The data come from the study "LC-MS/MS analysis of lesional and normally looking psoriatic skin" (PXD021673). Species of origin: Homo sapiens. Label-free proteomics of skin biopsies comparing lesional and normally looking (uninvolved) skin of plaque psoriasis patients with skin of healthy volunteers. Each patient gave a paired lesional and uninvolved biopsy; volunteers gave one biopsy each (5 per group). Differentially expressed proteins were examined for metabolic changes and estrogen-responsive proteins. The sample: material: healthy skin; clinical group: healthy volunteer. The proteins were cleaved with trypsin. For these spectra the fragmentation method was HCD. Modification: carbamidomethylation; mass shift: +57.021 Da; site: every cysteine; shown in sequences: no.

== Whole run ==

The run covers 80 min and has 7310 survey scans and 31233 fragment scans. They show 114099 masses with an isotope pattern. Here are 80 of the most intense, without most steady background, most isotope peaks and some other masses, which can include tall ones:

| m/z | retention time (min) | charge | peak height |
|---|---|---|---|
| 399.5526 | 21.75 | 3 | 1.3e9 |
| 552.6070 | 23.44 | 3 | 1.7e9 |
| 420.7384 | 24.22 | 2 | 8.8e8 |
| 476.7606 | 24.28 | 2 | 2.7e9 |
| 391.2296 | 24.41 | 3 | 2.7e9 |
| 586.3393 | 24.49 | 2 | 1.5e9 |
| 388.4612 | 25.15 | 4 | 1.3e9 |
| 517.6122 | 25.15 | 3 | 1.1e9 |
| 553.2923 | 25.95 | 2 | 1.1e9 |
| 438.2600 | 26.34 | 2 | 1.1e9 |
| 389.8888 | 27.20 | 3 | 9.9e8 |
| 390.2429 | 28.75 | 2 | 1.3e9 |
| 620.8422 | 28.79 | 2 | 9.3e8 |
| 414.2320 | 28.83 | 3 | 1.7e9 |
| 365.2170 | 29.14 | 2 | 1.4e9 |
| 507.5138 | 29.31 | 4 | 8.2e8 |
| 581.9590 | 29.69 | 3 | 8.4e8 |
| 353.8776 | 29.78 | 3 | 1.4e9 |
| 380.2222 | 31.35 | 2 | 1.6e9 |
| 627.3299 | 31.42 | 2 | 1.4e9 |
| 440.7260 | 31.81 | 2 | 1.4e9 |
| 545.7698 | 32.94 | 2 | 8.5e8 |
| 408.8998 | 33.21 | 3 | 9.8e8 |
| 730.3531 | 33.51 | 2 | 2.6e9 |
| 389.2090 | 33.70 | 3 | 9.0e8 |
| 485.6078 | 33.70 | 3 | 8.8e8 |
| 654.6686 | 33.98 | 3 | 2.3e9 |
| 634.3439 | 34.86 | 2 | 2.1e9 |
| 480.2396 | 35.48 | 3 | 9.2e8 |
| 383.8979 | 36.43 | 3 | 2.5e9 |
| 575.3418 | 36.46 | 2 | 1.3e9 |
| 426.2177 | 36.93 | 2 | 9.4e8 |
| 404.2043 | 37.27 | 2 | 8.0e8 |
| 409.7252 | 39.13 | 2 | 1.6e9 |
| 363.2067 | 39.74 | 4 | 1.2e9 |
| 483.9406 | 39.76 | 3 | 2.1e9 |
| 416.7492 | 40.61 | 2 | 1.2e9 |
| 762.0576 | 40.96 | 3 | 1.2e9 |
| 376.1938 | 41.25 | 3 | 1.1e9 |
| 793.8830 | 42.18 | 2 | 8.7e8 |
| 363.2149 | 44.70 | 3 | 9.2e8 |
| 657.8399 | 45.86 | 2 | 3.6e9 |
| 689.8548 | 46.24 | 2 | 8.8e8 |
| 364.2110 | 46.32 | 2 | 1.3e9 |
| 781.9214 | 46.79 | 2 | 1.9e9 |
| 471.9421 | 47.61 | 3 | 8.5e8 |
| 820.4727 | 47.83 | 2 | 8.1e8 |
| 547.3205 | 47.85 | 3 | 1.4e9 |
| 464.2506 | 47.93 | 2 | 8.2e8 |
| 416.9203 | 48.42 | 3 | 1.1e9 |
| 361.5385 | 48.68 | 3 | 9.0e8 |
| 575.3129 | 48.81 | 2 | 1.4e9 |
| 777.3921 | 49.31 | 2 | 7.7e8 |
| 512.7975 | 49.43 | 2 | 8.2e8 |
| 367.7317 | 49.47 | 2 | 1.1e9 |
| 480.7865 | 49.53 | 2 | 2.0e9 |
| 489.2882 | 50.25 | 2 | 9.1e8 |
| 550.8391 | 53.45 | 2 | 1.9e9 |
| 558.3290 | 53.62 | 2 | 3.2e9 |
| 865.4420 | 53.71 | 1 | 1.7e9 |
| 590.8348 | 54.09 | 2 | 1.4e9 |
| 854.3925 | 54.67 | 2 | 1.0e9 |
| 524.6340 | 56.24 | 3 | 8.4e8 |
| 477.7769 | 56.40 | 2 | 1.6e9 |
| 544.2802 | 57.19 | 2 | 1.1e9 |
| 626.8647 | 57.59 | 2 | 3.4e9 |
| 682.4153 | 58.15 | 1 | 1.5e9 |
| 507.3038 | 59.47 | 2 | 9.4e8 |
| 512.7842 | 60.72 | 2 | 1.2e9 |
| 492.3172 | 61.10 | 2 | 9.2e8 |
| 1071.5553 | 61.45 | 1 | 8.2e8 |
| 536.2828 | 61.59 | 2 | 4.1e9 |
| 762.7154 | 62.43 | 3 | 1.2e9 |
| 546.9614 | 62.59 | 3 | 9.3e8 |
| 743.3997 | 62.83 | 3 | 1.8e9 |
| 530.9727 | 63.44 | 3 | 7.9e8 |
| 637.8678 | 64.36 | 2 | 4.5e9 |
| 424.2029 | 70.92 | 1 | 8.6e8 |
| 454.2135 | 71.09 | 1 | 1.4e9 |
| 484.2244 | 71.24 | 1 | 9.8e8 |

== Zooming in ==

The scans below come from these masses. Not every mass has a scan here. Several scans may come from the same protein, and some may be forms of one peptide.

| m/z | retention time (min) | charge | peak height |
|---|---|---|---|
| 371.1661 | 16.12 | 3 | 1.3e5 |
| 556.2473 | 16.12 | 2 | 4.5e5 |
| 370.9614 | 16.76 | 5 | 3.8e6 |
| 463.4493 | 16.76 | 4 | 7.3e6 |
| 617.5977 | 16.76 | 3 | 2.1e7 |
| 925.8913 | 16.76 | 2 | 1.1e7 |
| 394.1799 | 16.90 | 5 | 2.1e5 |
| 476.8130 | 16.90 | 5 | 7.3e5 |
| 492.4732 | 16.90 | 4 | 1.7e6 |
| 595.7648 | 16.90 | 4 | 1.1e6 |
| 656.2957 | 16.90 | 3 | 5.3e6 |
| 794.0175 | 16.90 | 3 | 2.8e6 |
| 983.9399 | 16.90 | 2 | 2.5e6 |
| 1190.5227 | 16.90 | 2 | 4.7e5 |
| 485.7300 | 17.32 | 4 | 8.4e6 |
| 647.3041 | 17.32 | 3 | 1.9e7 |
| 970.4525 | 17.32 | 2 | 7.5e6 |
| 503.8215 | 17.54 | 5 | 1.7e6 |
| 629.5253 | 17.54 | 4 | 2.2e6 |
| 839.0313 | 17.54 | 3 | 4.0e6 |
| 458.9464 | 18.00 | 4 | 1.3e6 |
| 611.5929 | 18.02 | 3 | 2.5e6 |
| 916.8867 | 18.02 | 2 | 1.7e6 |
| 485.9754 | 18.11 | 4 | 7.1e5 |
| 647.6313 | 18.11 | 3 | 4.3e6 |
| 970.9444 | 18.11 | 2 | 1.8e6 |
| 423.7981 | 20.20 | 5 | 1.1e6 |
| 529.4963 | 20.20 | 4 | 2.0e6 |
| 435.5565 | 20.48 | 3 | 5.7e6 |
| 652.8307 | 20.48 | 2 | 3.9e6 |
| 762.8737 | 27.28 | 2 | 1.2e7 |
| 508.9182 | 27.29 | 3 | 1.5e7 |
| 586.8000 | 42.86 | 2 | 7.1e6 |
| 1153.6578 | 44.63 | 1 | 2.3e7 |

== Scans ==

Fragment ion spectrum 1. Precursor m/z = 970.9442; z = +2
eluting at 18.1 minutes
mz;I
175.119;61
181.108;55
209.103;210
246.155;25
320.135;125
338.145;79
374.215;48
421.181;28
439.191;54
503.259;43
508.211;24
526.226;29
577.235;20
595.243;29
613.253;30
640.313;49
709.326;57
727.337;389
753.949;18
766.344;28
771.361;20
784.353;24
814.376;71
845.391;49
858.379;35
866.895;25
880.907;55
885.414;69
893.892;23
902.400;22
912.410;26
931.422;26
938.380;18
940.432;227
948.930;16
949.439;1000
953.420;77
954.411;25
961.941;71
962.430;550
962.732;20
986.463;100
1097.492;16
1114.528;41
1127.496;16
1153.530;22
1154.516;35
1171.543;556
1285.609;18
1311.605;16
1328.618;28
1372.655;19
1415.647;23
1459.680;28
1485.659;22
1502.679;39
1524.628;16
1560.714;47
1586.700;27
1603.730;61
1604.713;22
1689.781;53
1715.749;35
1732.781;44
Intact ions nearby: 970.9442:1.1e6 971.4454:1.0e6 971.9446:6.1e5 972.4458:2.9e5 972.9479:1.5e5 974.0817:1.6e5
Hits:
1) HAETSSR[Deamidated]GQTASSHEQAR (90%)
From: Filaggrin (FLG, P20930)
Matched peaks: 175.119 [y1], 246.155 [y2], 374.215 [y3], 503.259 [y4], 640.313 [y5], 727.337 [y6], 814.376 [y7], 885.414 [y8], 986.463 [y9], 1114.528 [y10], 1171.543 [y11], 1328.618 [y12], 1415.647 [y13], 1502.679 [y14], 1603.730 [y15], 1732.781 [y16], 866.895 [y16^2], 902.400 [y17^2], 209.103 [b2], 338.145 [b3], 439.191 [b4], 526.226 [b5], 613.253 [b6], 1127.496 [b11], 784.353 [b15^2], 709.326 [y6-H2O], 1097.492 [y10-NH3], 1153.530 [y11-H2O], 1154.516 [y11-NH3], 1311.605 [y12-NH3], 1485.659 [y14-NH3], 1586.700 [y15-NH3], 1715.749 [y16-NH3], 858.379 [y16-NH3^2], 893.892 [y17-NH3^2], 320.135 [b3-H2O], 421.181 [b4-H2O], 508.211 [b5-H2O], 595.243 [b6-H2O], 938.380 [b9-NH3], 181.108 [a2], 961.941 [prec-H2O^2], 962.430 [prec-NH3^2]

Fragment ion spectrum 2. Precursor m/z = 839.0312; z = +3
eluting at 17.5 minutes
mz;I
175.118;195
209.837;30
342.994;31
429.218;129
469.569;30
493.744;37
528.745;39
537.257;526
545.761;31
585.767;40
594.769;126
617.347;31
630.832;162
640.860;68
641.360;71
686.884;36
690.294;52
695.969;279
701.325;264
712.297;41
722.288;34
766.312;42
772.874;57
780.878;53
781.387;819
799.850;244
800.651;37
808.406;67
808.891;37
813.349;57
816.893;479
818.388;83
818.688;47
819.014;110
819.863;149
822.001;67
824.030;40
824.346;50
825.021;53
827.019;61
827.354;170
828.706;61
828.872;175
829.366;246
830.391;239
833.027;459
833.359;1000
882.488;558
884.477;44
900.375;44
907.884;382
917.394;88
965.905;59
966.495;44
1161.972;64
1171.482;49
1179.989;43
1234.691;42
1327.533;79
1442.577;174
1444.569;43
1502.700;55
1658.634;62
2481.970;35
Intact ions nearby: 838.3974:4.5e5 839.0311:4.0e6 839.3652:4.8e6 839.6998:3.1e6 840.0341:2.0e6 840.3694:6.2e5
Hits:
1) VSQDRDSEGHSEDSERHSGSASR (90%)
From: Filaggrin (FLG, P20930)
Matched peaks: 175.118 [y1], 429.218 [y8^2], 493.744 [y9^2], 537.257 [y10^2], 594.769 [y11^2], 799.850 [y15^2], 701.325 [b6], 917.394 [b8], 1327.533 [b12], 1442.577 [b13], 1658.634 [b15], 907.884 [b16^2], 528.745 [y10-NH3^2], 585.767 [y11-H2O^2], 900.375 [b8-NH3], 1161.972 [b22-H2O^2], 833.027 [prec-H2O^3], 833.359 [prec-NH3^3]

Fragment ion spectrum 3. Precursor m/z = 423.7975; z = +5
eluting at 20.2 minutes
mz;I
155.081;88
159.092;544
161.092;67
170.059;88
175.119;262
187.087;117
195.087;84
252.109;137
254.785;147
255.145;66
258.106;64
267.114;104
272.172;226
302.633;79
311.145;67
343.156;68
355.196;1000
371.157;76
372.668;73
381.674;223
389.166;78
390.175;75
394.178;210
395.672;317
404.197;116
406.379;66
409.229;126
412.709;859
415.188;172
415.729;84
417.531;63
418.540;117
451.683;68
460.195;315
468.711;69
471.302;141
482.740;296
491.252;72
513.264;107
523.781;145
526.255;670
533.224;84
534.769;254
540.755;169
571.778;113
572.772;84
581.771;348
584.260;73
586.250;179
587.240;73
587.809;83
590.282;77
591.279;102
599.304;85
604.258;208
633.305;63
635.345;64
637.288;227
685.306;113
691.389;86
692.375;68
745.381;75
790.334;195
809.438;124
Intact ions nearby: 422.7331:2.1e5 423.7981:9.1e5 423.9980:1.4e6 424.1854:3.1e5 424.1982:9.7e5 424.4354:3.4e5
Hits:
1) NHHGSAWEQ[Deamidated]SRDGSRHPR (85%)
2) NHHGSAWEQSRDGSRHPR with an M+1 precursor (5%)
The extra dalton could be deamidation or an isotope peak.
From: Filaggrin (FLG, P20930)
Matched peaks (top candidate): 175.119 [y1], 272.172 [y2], 409.229 [y3], 355.196 [y6^2], 412.709 [y7^2], 252.109 [b2], 389.166 [b3], 195.087 [b3^2], 533.224 [b5], 267.114 [b5^2], 604.258 [b6], 302.633 [b6^2], 790.334 [b7], 395.672 [b7^2], 460.195 [b8^2], 255.145 [y2-NH3], 404.197 [y7-NH3^2], 590.282 [y10-NH3^2], 371.157 [b3-H2O], 258.106 [b5-H2O^2], 586.250 [b6-H2O], 451.683 [b8-NH3^2], 159.092 [W immonium]

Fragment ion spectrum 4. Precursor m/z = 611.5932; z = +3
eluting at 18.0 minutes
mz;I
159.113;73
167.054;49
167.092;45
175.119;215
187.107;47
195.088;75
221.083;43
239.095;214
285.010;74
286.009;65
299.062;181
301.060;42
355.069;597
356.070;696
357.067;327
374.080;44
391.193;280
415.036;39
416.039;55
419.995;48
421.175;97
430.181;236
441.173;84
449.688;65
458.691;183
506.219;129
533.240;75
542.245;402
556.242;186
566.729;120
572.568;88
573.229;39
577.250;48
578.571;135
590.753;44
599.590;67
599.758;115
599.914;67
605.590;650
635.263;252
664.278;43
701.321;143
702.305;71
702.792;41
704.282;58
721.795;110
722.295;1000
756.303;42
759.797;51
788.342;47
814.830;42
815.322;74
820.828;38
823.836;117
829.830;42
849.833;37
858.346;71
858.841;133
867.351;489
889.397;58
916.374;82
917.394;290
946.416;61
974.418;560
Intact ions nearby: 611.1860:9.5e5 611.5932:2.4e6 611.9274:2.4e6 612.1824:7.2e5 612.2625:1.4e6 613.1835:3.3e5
Compared with scan 2, the neutral mass is about 682.31 Da lighter. Recurring here: that scan's b6, b8 and y1. Shifted by that mass, divided by the ion's charge: scan 2's y15^2 to 458.691 (y8^2 here).
Hits:
1) VSQDRDSEGHSEDSER (99%)
From: Filaggrin (FLG, P20930)
Matched peaks: 175.119 [y1], 391.193 [y3], 506.219 [y4], 635.263 [y5], 722.295 [y6], 430.181 [y7^2], 916.374 [y8], 458.691 [y8^2], 566.729 [y10^2], 823.836 [y14^2], 867.351 [y15^2], 578.571 [y15^3], 187.107 [b2], 701.321 [b6], 917.394 [b8], 974.418 [b9], 556.242 [b10^2], 599.758 [b11^2], 664.278 [b12^2], 721.795 [b13^2], 829.830 [b15^2], 704.282 [y6-H2O], 421.175 [y7-H2O^2], 449.688 [y8-H2O^2], 814.830 [y14-H2O^2], 815.322 [y14-NH3^2], 858.346 [y15-H2O^2], 858.841 [y15-NH3^2], 590.753 [b11-H2O^2], 756.303 [b14-H2O^2], 820.828 [b15-H2O^2], 159.113 [a2], 889.397 [a8], 946.416 [a9], 605.590 [prec-H2O^3], 167.092 [GH-CO internal], 195.088 [GH internal]

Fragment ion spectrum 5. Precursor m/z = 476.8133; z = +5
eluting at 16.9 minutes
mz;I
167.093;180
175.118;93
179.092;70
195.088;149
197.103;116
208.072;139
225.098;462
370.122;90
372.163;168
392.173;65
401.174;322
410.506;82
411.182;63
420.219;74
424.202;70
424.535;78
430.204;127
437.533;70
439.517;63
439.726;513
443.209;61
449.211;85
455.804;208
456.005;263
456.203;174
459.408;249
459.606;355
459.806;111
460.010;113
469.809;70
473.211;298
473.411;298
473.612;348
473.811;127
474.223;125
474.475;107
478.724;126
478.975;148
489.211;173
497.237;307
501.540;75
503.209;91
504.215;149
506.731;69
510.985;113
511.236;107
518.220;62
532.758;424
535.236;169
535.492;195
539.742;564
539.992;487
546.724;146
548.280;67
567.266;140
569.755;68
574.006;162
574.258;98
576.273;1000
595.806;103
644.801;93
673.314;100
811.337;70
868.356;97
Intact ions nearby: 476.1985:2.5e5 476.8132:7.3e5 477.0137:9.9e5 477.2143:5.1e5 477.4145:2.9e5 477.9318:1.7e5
Hits:
1) SHDEDRASHGHSADSSRQSGTR (99%)
From: Filaggrin (FLG, P20930)
Matched peaks: 175.118 [y1], 420.219 [y4], 548.280 [y5], 439.726 [y8^2], 497.237 [y9^2], 532.758 [y10^2], 576.273 [y11^2], 644.801 [y12^2], 430.204 [y12^3], 673.314 [y13^2], 449.211 [y13^3], 459.408 [y21^5], 225.098 [b2], 811.337 [b7], 518.220 [b9^2], 546.724 [b10^2], 410.506 [b11^3], 439.517 [b12^3], 501.540 [b14^3], 567.266 [y11-H2O^2], 197.103 [a2], 473.211 [prec-H2O^5], 473.411 [prec-NH3^5], 167.093 [HG-CO internal], 195.088 [HG internal], 401.174 [EDR internal], 459.606 [y21^5 M+1], 459.806 [y21^5 M+2], 460.010 [y21^5 M+3], 473.612 [prec-NH3^5 M+1], 473.811 [prec-NH3^5 M+2]

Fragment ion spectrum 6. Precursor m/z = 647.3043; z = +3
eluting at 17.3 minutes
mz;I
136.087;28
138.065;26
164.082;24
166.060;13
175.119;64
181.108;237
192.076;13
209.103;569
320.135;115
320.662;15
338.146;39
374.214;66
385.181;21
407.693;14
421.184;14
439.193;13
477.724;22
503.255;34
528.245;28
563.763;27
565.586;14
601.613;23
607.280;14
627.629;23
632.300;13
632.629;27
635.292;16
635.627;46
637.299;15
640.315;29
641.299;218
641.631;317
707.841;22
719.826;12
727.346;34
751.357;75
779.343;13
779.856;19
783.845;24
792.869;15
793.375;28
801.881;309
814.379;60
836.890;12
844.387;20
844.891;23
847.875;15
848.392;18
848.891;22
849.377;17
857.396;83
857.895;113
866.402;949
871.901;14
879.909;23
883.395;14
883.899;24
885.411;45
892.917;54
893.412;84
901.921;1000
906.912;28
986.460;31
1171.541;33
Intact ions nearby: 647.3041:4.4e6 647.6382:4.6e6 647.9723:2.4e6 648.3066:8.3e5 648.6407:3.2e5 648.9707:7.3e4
Compared with scan 1, this peptide measures about 0.98 Da lighter. Shared peaks include scan 1's y3, y4, y5, y6, y7, y8, y9 and y11. Shifted by that mass, divided by the ion's charge: that scan's b15^2 to 783.845, y16^2 to 866.402, y17^2 to 901.921.
Hits:
1) HAETSSRGQTASSHEQAR (99%)
From: Filaggrin (FLG, P20930)
Matched peaks: 175.119 [y1], 374.214 [y3], 503.255 [y4], 640.315 [y5], 320.662 [y5^2], 727.346 [y6], 814.379 [y7], 407.693 [y7^2], 885.411 [y8], 986.460 [y9], 1171.541 [y11], 707.841 [y13^2], 751.357 [y14^2], 801.881 [y15^2], 866.402 [y16^2], 901.921 [y17^2], 601.613 [y17^3], 209.103 [b2], 338.146 [b3], 439.193 [b4], 385.181 [b7^2], 477.724 [b9^2], 528.245 [b10^2], 563.763 [b11^2], 607.280 [b12^2], 783.845 [b15^2], 847.875 [b16^2], 883.395 [b17^2], 792.869 [y15-H2O^2], 793.375 [y15-NH3^2], 857.396 [y16-H2O^2], 857.895 [y16-NH3^2], 892.917 [y17-H2O^2], 893.412 [y17-NH3^2], 320.135 [b3-H2O], 421.184 [b4-H2O], 181.108 [a2], 641.299 [prec-H2O^3], 641.631 [prec-NH3^3], 883.899 [b17^2 M+1]

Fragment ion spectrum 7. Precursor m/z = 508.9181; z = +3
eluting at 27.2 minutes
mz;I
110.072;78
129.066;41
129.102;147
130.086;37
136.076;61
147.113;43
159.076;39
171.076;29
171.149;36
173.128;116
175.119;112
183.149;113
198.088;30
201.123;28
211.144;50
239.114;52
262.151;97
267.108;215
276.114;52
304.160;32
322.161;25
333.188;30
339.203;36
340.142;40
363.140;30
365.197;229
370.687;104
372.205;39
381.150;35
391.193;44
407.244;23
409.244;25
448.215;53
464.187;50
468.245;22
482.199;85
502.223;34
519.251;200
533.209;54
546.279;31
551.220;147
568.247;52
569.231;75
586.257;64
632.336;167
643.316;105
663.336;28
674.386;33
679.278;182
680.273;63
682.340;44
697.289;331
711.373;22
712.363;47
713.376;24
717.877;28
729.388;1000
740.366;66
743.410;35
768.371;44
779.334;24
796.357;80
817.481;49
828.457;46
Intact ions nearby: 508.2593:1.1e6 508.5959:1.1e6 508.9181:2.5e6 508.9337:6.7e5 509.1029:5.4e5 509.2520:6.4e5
Hits:
1) HENTSQVPLQESR (99%)
From: Filaggrin (FLG, P20930)
Matched peaks: 175.119 [y1], 262.151 [y2], 391.193 [y3], 519.251 [y4], 632.336 [y5], 729.388 [y6], 365.197 [y6^2], 828.457 [y7], 267.108 [b2], 381.150 [b3], 482.199 [b4], 569.231 [b5], 697.289 [b6], 796.357 [b7], 502.223 [y4-NH3], 711.373 [y6-H2O], 712.363 [y6-NH3], 363.140 [b3-H2O], 464.187 [b4-H2O], 551.220 [b5-H2O], 276.114 [b5-H2O^2], 679.278 [b6-H2O], 340.142 [b6-H2O^2], 779.334 [b7-NH3], 239.114 [a2], 183.149 [PL-CO internal], 211.144 [PL internal], 339.203 [PLQ internal], 468.245 [PLQE internal], 110.072 [H immonium]

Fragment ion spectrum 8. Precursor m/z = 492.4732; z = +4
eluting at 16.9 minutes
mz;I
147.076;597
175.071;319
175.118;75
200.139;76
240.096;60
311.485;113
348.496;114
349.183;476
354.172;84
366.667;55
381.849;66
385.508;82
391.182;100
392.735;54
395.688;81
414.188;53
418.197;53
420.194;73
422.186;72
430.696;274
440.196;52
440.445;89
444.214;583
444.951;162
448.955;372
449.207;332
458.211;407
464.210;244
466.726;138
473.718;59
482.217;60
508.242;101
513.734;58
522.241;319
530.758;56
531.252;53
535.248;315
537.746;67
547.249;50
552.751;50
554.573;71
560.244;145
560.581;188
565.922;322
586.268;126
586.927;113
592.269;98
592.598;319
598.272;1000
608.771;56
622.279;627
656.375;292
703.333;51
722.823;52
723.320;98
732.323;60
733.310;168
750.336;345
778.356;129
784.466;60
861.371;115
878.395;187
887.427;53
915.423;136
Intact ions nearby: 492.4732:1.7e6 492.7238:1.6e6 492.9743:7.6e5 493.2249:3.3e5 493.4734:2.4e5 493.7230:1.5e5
Hits:
1) SSPGERHGSGHQQSADSSR (99%)
From: Filaggrin (FLG, P20930)
Matched peaks: 175.118 [y1], 349.183 [y3], 464.210 [y4], 535.248 [y5], 622.279 [y6], 750.336 [y7], 878.395 [y8], 608.771 [y12^2], 565.922 [y16^3], 598.272 [y17^3], 448.955 [y17^4], 175.071 [b2], 449.207 [b13^3], 732.323 [y7-H2O], 733.310 [y7-NH3], 366.667 [y7-H2O^2], 861.371 [y8-NH3], 430.696 [y8-H2O^2], 147.076 [a2]

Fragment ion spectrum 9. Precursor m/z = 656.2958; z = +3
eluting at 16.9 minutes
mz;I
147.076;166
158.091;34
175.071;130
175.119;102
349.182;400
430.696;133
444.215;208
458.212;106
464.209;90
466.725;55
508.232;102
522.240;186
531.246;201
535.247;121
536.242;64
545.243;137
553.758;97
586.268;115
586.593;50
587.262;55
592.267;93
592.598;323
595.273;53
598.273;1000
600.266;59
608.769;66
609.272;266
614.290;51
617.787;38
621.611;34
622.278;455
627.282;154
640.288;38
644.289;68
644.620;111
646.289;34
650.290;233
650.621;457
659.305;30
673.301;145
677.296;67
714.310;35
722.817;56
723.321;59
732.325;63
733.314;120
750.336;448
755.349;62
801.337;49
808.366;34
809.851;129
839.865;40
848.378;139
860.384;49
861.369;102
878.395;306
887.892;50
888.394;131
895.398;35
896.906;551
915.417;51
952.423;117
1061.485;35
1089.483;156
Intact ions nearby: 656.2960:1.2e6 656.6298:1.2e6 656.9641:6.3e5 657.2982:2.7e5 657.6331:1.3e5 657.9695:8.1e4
Same neutral mass as scan 8, at another charge and at about the same time. Recurring here: that scan's y3, y4, y5, y6, y7, y8, y12^2 and y17^3.
Hits:
1) SSPGERHGSGHQQSADSSR (99%)
From: Filaggrin (FLG, P20930)
Matched peaks: 175.119 [y1], 349.182 [y3], 464.209 [y4], 535.247 [y5], 622.278 [y6], 750.336 [y7], 878.395 [y8], 508.232 [y9^2], 608.769 [y12^2], 677.296 [y13^2], 755.349 [y14^2], 848.378 [y16^2], 896.906 [y17^2], 598.273 [y17^3], 627.282 [y18^3], 175.071 [b2], 614.290 [b6], 808.366 [b8], 895.398 [b9], 952.423 [b10], 1089.483 [b11], 545.243 [b11^2], 609.272 [b12^2], 673.301 [b13^2], 809.851 [b16^2], 158.091 [y1-NH3], 732.325 [y7-H2O], 733.314 [y7-NH3], 860.384 [y8-H2O], 861.369 [y8-NH3], 430.696 [y8-H2O^2], 839.865 [y16-NH3^2], 888.394 [y17-NH3^2], 536.242 [b11-H2O^2], 600.266 [b12-H2O^2], 801.337 [b16-NH3^2], 147.076 [a2], 1061.485 [a11], 650.290 [prec-H2O^3], 650.621 [prec-NH3^3]

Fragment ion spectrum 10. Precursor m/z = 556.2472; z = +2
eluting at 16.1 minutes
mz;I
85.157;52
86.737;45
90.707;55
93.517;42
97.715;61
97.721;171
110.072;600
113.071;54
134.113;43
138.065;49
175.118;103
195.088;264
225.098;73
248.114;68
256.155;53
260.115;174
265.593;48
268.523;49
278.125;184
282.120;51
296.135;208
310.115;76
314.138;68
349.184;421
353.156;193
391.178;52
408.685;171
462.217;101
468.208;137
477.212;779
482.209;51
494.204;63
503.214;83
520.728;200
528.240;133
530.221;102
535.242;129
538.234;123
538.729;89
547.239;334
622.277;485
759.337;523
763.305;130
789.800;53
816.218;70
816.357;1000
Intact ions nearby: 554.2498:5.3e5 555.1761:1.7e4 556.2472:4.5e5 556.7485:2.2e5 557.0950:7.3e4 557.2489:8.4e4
Hits:
1) ASHGHSADSSR (99%)
From: Filaggrin (FLG, P20930)
Matched peaks: 175.118 [y1], 349.184 [y3], 535.242 [y5], 622.277 [y6], 759.337 [y7], 816.357 [y8], 408.685 [y8^2], 477.212 [y9^2], 520.728 [y10^2], 296.135 [b3], 353.156 [b4], 763.305 [b8], 468.208 [y9-H2O^2], 278.125 [b3-H2O], 547.239 [prec-H2O^2], 195.088 [HG internal], 225.098 [SH internal], 282.120 [SHG internal], 110.072 [H immonium]

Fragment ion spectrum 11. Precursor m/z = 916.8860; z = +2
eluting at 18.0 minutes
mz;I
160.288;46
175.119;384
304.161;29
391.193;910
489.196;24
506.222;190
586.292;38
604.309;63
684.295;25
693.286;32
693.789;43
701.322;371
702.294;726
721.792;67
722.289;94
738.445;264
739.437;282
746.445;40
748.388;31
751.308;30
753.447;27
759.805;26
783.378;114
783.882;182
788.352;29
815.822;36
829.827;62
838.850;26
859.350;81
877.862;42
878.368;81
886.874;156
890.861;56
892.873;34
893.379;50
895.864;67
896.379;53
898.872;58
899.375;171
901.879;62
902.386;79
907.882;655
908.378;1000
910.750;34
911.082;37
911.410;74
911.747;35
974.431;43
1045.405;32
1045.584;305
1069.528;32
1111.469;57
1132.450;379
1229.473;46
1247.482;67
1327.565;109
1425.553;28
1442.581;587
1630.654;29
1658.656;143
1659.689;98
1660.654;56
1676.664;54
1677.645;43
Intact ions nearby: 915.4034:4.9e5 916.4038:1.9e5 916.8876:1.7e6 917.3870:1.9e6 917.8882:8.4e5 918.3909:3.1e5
The same neutral mass as scan 4, at another charge and at about the same time. The peaks in common include scan 4's b6, b9, b13^2, b15^2, y1, y3, y4 and y6.
Hits:
1) VSQDRDSEGHSEDSER (99%)
From: Filaggrin (FLG, P20930)
Matched peaks: 175.119 [y1], 304.161 [y2], 391.193 [y3], 506.222 [y4], 722.289 [y6], 859.350 [y7], 1045.405 [y9], 1132.450 [y10], 1247.482 [y11], 702.294 [y12^2], 759.805 [y13^2], 586.292 [b5], 701.322 [b6], 788.352 [b7], 974.431 [b9], 1111.469 [b10], 1327.565 [b12], 1442.581 [b13], 721.792 [b13^2], 1658.656 [b15], 829.827 [b15^2], 489.196 [y4-NH3], 1229.473 [y11-H2O], 693.286 [y12-H2O^2], 693.789 [y12-NH3^2], 684.295 [b6-NH3], 899.375 [b8-H2O], 1425.553 [b13-NH3], 1630.654 [a15], 907.882 [prec-H2O^2], 908.378 [prec-NH3^2]

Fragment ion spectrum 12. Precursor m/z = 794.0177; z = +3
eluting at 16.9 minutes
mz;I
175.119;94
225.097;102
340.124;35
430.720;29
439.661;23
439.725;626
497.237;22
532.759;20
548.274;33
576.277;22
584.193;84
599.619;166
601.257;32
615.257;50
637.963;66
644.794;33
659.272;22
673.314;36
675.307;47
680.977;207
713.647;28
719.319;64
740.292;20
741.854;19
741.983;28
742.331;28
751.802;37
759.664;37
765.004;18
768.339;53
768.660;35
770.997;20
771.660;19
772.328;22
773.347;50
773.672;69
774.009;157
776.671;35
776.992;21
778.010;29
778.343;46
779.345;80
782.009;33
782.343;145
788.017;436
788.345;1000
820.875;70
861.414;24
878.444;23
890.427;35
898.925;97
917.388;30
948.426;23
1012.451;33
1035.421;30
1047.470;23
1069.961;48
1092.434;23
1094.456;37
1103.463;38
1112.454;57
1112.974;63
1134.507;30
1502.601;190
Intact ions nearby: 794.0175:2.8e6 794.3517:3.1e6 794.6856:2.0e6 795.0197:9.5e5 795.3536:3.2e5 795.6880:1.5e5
Same neutral mass as scan 5, in a different charge state and at about the same time. The peaks in common include scan 5's y1, y5, y8^2, y9^2, y10^2, y11^2, y12^2 and y13^2.
Hits:
1) SHDEDRASHGHSADSSRQSGTR (99%)
From: Filaggrin (FLG, P20930)
Matched peaks: 175.119 [y1], 548.274 [y5], 878.444 [y8], 439.725 [y8^2], 497.237 [y9^2], 532.759 [y10^2], 576.277 [y11^2], 644.794 [y12^2], 673.314 [y13^2], 820.875 [y16^2], 898.925 [y17^2], 680.977 [y19^3], 719.319 [y20^3], 765.004 [y21^3], 225.097 [b2], 340.124 [b3], 584.193 [b5], 740.292 [b6], 1035.421 [b9], 1092.434 [b10], 615.257 [b11^2], 1502.601 [b14], 751.802 [b14^2], 1103.463 [b21^2], 861.414 [y8-NH3], 430.720 [y8-H2O^2], 1047.470 [y10-NH3], 1134.507 [y11-NH3], 1012.451 [y19-NH3^2], 1069.961 [y20-NH3^2], 1094.456 [b21-H2O^2], 788.017 [prec-H2O^3], 788.345 [prec-NH3^3]

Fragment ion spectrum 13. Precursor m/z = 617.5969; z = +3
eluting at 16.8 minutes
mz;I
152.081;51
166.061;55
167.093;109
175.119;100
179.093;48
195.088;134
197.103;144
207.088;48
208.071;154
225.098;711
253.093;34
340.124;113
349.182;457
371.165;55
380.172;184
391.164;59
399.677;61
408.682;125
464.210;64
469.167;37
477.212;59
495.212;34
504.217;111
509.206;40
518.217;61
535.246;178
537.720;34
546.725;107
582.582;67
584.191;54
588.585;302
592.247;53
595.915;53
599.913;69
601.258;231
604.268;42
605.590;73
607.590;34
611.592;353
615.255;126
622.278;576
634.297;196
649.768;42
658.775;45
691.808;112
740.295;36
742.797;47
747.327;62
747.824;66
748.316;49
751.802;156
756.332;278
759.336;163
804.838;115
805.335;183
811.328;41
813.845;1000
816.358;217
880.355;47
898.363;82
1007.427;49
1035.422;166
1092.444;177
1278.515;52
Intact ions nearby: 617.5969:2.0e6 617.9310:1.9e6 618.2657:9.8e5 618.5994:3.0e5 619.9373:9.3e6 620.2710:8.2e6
Against scan 5, the neutral mass is about 529.26 Da lighter. Recurring here: scan 5's b2, b7, b9^2, b10^2 and y1. Shifted by that mass, divided by the ion's charge: scan 5's y12^2 to 380.172 (y7^2 here), y13^2 to 408.682 (y8^2 here).
Hits:
1) SHDEDRASHGHSADSSR (99%)
From: Filaggrin (FLG, P20930)
Matched peaks: 175.119 [y1], 349.182 [y3], 464.210 [y4], 535.246 [y5], 622.278 [y6], 759.336 [y7], 380.172 [y7^2], 816.358 [y8], 408.682 [y8^2], 477.212 [y9^2], 634.297 [y12^2], 691.808 [y13^2], 756.332 [y14^2], 813.845 [y15^2], 588.585 [y16^3], 225.098 [b2], 340.124 [b3], 469.167 [b4], 584.191 [b5], 740.295 [b6], 811.328 [b7], 898.363 [b8], 1035.422 [b9], 518.217 [b9^2], 1092.444 [b10], 546.725 [b10^2], 615.255 [b11^2], 658.775 [b12^2], 751.802 [b14^2], 604.268 [y6-H2O], 371.165 [y7-H2O^2], 399.677 [y8-H2O^2], 747.327 [y14-H2O^2], 747.824 [y14-NH3^2], 804.838 [y15-H2O^2], 805.335 [y15-NH3^2], 207.088 [b2-H2O], 880.355 [b8-H2O], 509.206 [b9-H2O^2], 537.720 [b10-H2O^2], 649.768 [b12-H2O^2], 742.797 [b14-H2O^2], 197.103 [a2], 1007.427 [a9], 611.592 [prec-H2O^3], 167.093 [HG-CO internal], 195.088 [HG internal], 253.093 [HD internal]

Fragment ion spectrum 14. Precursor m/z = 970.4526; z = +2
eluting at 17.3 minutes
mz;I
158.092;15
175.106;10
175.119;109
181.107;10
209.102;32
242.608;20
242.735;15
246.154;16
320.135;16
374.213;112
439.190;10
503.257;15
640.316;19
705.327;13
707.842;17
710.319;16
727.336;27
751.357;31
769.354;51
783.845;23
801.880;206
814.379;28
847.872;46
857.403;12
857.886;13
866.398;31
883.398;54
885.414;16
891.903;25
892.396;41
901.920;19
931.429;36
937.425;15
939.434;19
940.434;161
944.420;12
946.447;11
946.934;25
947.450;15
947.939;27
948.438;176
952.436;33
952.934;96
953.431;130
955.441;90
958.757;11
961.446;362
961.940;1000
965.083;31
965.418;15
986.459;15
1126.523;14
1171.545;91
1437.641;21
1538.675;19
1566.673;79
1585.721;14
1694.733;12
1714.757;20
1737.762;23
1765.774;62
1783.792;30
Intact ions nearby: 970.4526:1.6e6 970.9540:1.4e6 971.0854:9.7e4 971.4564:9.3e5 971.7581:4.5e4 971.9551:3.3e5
Same neutral mass as scan 6, in a different charge state and at about the same time. The peaks in common include that scan's y8, y9, y11, y13^2, y14^2, y15^2, y16^2 and y17^2.
Hits:
1) HAETSSRGQTASSHEQAR (99%)
From: Filaggrin (FLG, P20930)
Matched peaks: 175.119 [y1], 246.154 [y2], 374.213 [y3], 503.257 [y4], 640.316 [y5], 727.336 [y6], 814.379 [y7], 885.414 [y8], 986.459 [y9], 1171.545 [y11], 707.842 [y13^2], 751.357 [y14^2], 801.880 [y15^2], 866.398 [y16^2], 901.920 [y17^2], 209.102 [b2], 439.190 [b4], 769.354 [b7], 1126.523 [b11], 1437.641 [b14], 1566.673 [b15], 783.845 [b15^2], 1694.733 [b16], 847.872 [b16^2], 1765.774 [b17], 883.398 [b17^2], 158.092 [y1-NH3], 710.319 [y6-NH3], 1585.721 [y15-NH3], 1714.757 [y16-NH3], 857.403 [y16-H2O^2], 857.886 [y16-NH3^2], 320.135 [b3-H2O], 181.107 [a2], 961.446 [prec-H2O^2], 961.940 [prec-NH3^2]

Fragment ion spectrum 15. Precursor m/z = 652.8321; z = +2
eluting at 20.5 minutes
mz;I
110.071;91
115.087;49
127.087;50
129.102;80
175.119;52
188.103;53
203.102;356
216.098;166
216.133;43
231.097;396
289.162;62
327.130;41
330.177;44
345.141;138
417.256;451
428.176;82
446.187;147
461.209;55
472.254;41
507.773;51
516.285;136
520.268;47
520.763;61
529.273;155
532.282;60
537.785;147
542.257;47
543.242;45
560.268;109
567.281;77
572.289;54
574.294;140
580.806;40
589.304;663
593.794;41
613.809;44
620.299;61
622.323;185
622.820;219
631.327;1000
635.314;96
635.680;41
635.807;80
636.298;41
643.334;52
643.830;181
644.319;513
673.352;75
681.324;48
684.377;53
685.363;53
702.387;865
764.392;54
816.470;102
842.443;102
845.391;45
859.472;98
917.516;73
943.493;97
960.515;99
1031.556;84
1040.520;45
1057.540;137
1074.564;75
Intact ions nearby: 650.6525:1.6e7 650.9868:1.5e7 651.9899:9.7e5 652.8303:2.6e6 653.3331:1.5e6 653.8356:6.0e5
Hits:
1) TENTR[Deamidated]LGDNRK (90%)
From: Filaggrin (FLG, P20930)
Matched peaks: 417.256 [y3], 532.282 [y4], 589.304 [y5], 702.387 [y6], 859.472 [y7], 960.515 [y8], 1074.564 [y9], 537.785 [y9^2], 231.097 [b2], 345.141 [b3], 446.187 [b4], 129.102 [y1-H2O], 684.377 [y6-H2O], 685.363 [y6-NH3], 842.443 [y7-NH3], 943.493 [y8-NH3], 472.254 [y8-NH3^2], 1057.540 [y9-NH3], 529.273 [y9-NH3^2], 593.794 [y10-NH3^2], 327.130 [b3-H2O], 428.176 [b4-H2O], 203.102 [a2], 643.830 [prec-H2O^2], 644.319 [prec-NH3^2], 188.103 [NT-CO internal], 216.098 [NT internal]

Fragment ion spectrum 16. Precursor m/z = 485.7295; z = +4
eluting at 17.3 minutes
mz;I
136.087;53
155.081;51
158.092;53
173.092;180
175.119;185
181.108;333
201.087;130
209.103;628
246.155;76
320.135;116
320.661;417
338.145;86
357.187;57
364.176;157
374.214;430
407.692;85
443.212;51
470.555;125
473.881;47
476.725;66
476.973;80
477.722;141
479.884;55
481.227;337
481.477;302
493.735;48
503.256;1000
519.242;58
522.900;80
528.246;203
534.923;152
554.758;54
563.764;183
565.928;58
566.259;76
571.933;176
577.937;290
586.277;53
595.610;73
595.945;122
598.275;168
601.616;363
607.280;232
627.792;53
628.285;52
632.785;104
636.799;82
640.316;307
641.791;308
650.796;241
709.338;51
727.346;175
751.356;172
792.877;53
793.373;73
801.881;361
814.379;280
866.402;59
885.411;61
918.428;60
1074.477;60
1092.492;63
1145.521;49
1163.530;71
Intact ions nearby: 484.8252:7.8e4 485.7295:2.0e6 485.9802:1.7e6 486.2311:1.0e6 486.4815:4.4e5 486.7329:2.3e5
The same neutral mass as scan 14, at another charge and at about the same time. Shared peaks include that scan's y4, y5, y6, y7, y8, y14^2, y15^2 and y16^2.
Hits:
1) HAETSSRGQTASSHEQAR (99%)
From: Filaggrin (FLG, P20930)
Matched peaks: 175.119 [y1], 246.155 [y2], 374.214 [y3], 503.256 [y4], 640.316 [y5], 320.661 [y5^2], 727.346 [y6], 364.176 [y6^2], 814.379 [y7], 407.692 [y7^2], 885.411 [y8], 443.212 [y8^2], 493.735 [y9^2], 586.277 [y11^2], 751.356 [y14^2], 801.881 [y15^2], 534.923 [y15^3], 866.402 [y16^2], 577.937 [y16^3], 601.616 [y17^3], 209.103 [b2], 338.145 [b3], 477.722 [b9^2], 528.246 [b10^2], 563.764 [b11^2], 607.280 [b12^2], 650.796 [b13^2], 479.884 [b14^3], 522.900 [b15^3], 158.092 [y1-NH3], 357.187 [y3-NH3], 709.338 [y6-H2O], 792.877 [y15-H2O^2], 793.373 [y15-NH3^2], 320.135 [b3-H2O], 519.242 [b10-H2O^2], 554.758 [b11-H2O^2], 598.275 [b12-H2O^2], 641.791 [b13-H2O^2], 181.108 [a2], 481.227 [prec-H2O^4], 481.477 [prec-NH3^4], 155.081 [TA-H2O internal], 173.092 [TA internal], 201.087 [AE internal]

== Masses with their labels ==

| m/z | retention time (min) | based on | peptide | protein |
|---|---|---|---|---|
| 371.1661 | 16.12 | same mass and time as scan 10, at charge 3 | ASHGHSADSSR | FLG |
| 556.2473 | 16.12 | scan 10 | ASHGHSADSSR | FLG |
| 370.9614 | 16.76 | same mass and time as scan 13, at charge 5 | SHDEDRASHGHSADSSR | FLG |
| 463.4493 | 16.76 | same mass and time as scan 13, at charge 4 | SHDEDRASHGHSADSSR | FLG |
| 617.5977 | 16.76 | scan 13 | SHDEDRASHGHSADSSR | FLG |
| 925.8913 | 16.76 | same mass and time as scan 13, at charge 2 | SHDEDRASHGHSADSSR | FLG |
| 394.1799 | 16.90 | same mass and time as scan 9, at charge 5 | SSPGERHGSGHQQSADSSR | FLG |
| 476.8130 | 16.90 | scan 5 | SHDEDRASHGHSADSSRQSGTR | FLG |
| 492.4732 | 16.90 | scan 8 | SSPGERHGSGHQQSADSSR | FLG |
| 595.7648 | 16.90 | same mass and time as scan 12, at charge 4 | SHDEDRASHGHSADSSRQSGTR | FLG |
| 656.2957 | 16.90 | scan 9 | SSPGERHGSGHQQSADSSR | FLG |
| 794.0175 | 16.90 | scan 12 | SHDEDRASHGHSADSSRQSGTR | FLG |
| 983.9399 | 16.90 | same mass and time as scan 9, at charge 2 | SSPGERHGSGHQQSADSSR | FLG |
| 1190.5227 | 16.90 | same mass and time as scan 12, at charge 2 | SHDEDRASHGHSADSSRQSGTR | FLG |
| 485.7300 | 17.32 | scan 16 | HAETSSRGQTASSHEQAR | FLG |
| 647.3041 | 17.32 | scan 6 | HAETSSRGQTASSHEQAR | FLG |
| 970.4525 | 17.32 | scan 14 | HAETSSRGQTASSHEQAR | FLG |
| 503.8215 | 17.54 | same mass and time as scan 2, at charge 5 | VSQDRDSEGHSEDSERHSGSASR | FLG |
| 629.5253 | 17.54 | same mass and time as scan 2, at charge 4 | VSQDRDSEGHSEDSERHSGSASR | FLG |
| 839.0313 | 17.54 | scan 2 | VSQDRDSEGHSEDSERHSGSASR | FLG |
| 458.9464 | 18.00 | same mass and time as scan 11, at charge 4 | VSQDRDSEGHSEDSER | FLG |
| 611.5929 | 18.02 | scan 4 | VSQDRDSEGHSEDSER | FLG |
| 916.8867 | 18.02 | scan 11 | VSQDRDSEGHSEDSER | FLG |
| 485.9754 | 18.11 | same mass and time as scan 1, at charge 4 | HAETSSR[Deamidated]GQTASSHEQAR | FLG |
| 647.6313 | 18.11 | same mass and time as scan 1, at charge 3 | HAETSSR[Deamidated]GQTASSHEQAR | FLG |
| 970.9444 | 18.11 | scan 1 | HAETSSR[Deamidated]GQTASSHEQAR | FLG |
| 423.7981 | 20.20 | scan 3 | NHHGSAWEQ[Deamidated]SRDGSRHPR | FLG |
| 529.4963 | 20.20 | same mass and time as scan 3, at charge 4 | NHHGSAWEQ[Deamidated]SRDGSRHPR | FLG |
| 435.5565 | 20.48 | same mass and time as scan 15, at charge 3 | TENTR[Deamidated]LGDNRK | FLG |
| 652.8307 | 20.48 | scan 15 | TENTR[Deamidated]LGDNRK | FLG |
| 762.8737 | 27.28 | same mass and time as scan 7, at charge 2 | HENTSQVPLQESR | FLG |
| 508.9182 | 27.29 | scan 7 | HENTSQVPLQESR | FLG |
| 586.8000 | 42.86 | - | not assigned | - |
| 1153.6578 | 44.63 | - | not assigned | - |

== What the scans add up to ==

- Scans 1, 2, 3, 4, 5, 6, 7, 8, 9, 10, 11, 12, 13, 14, 15 and 16: 10 peptides of Filaggrin (FLG, P20930). These scans cover residues 188-198, 276-288 and 297-396 of its 4061 residues.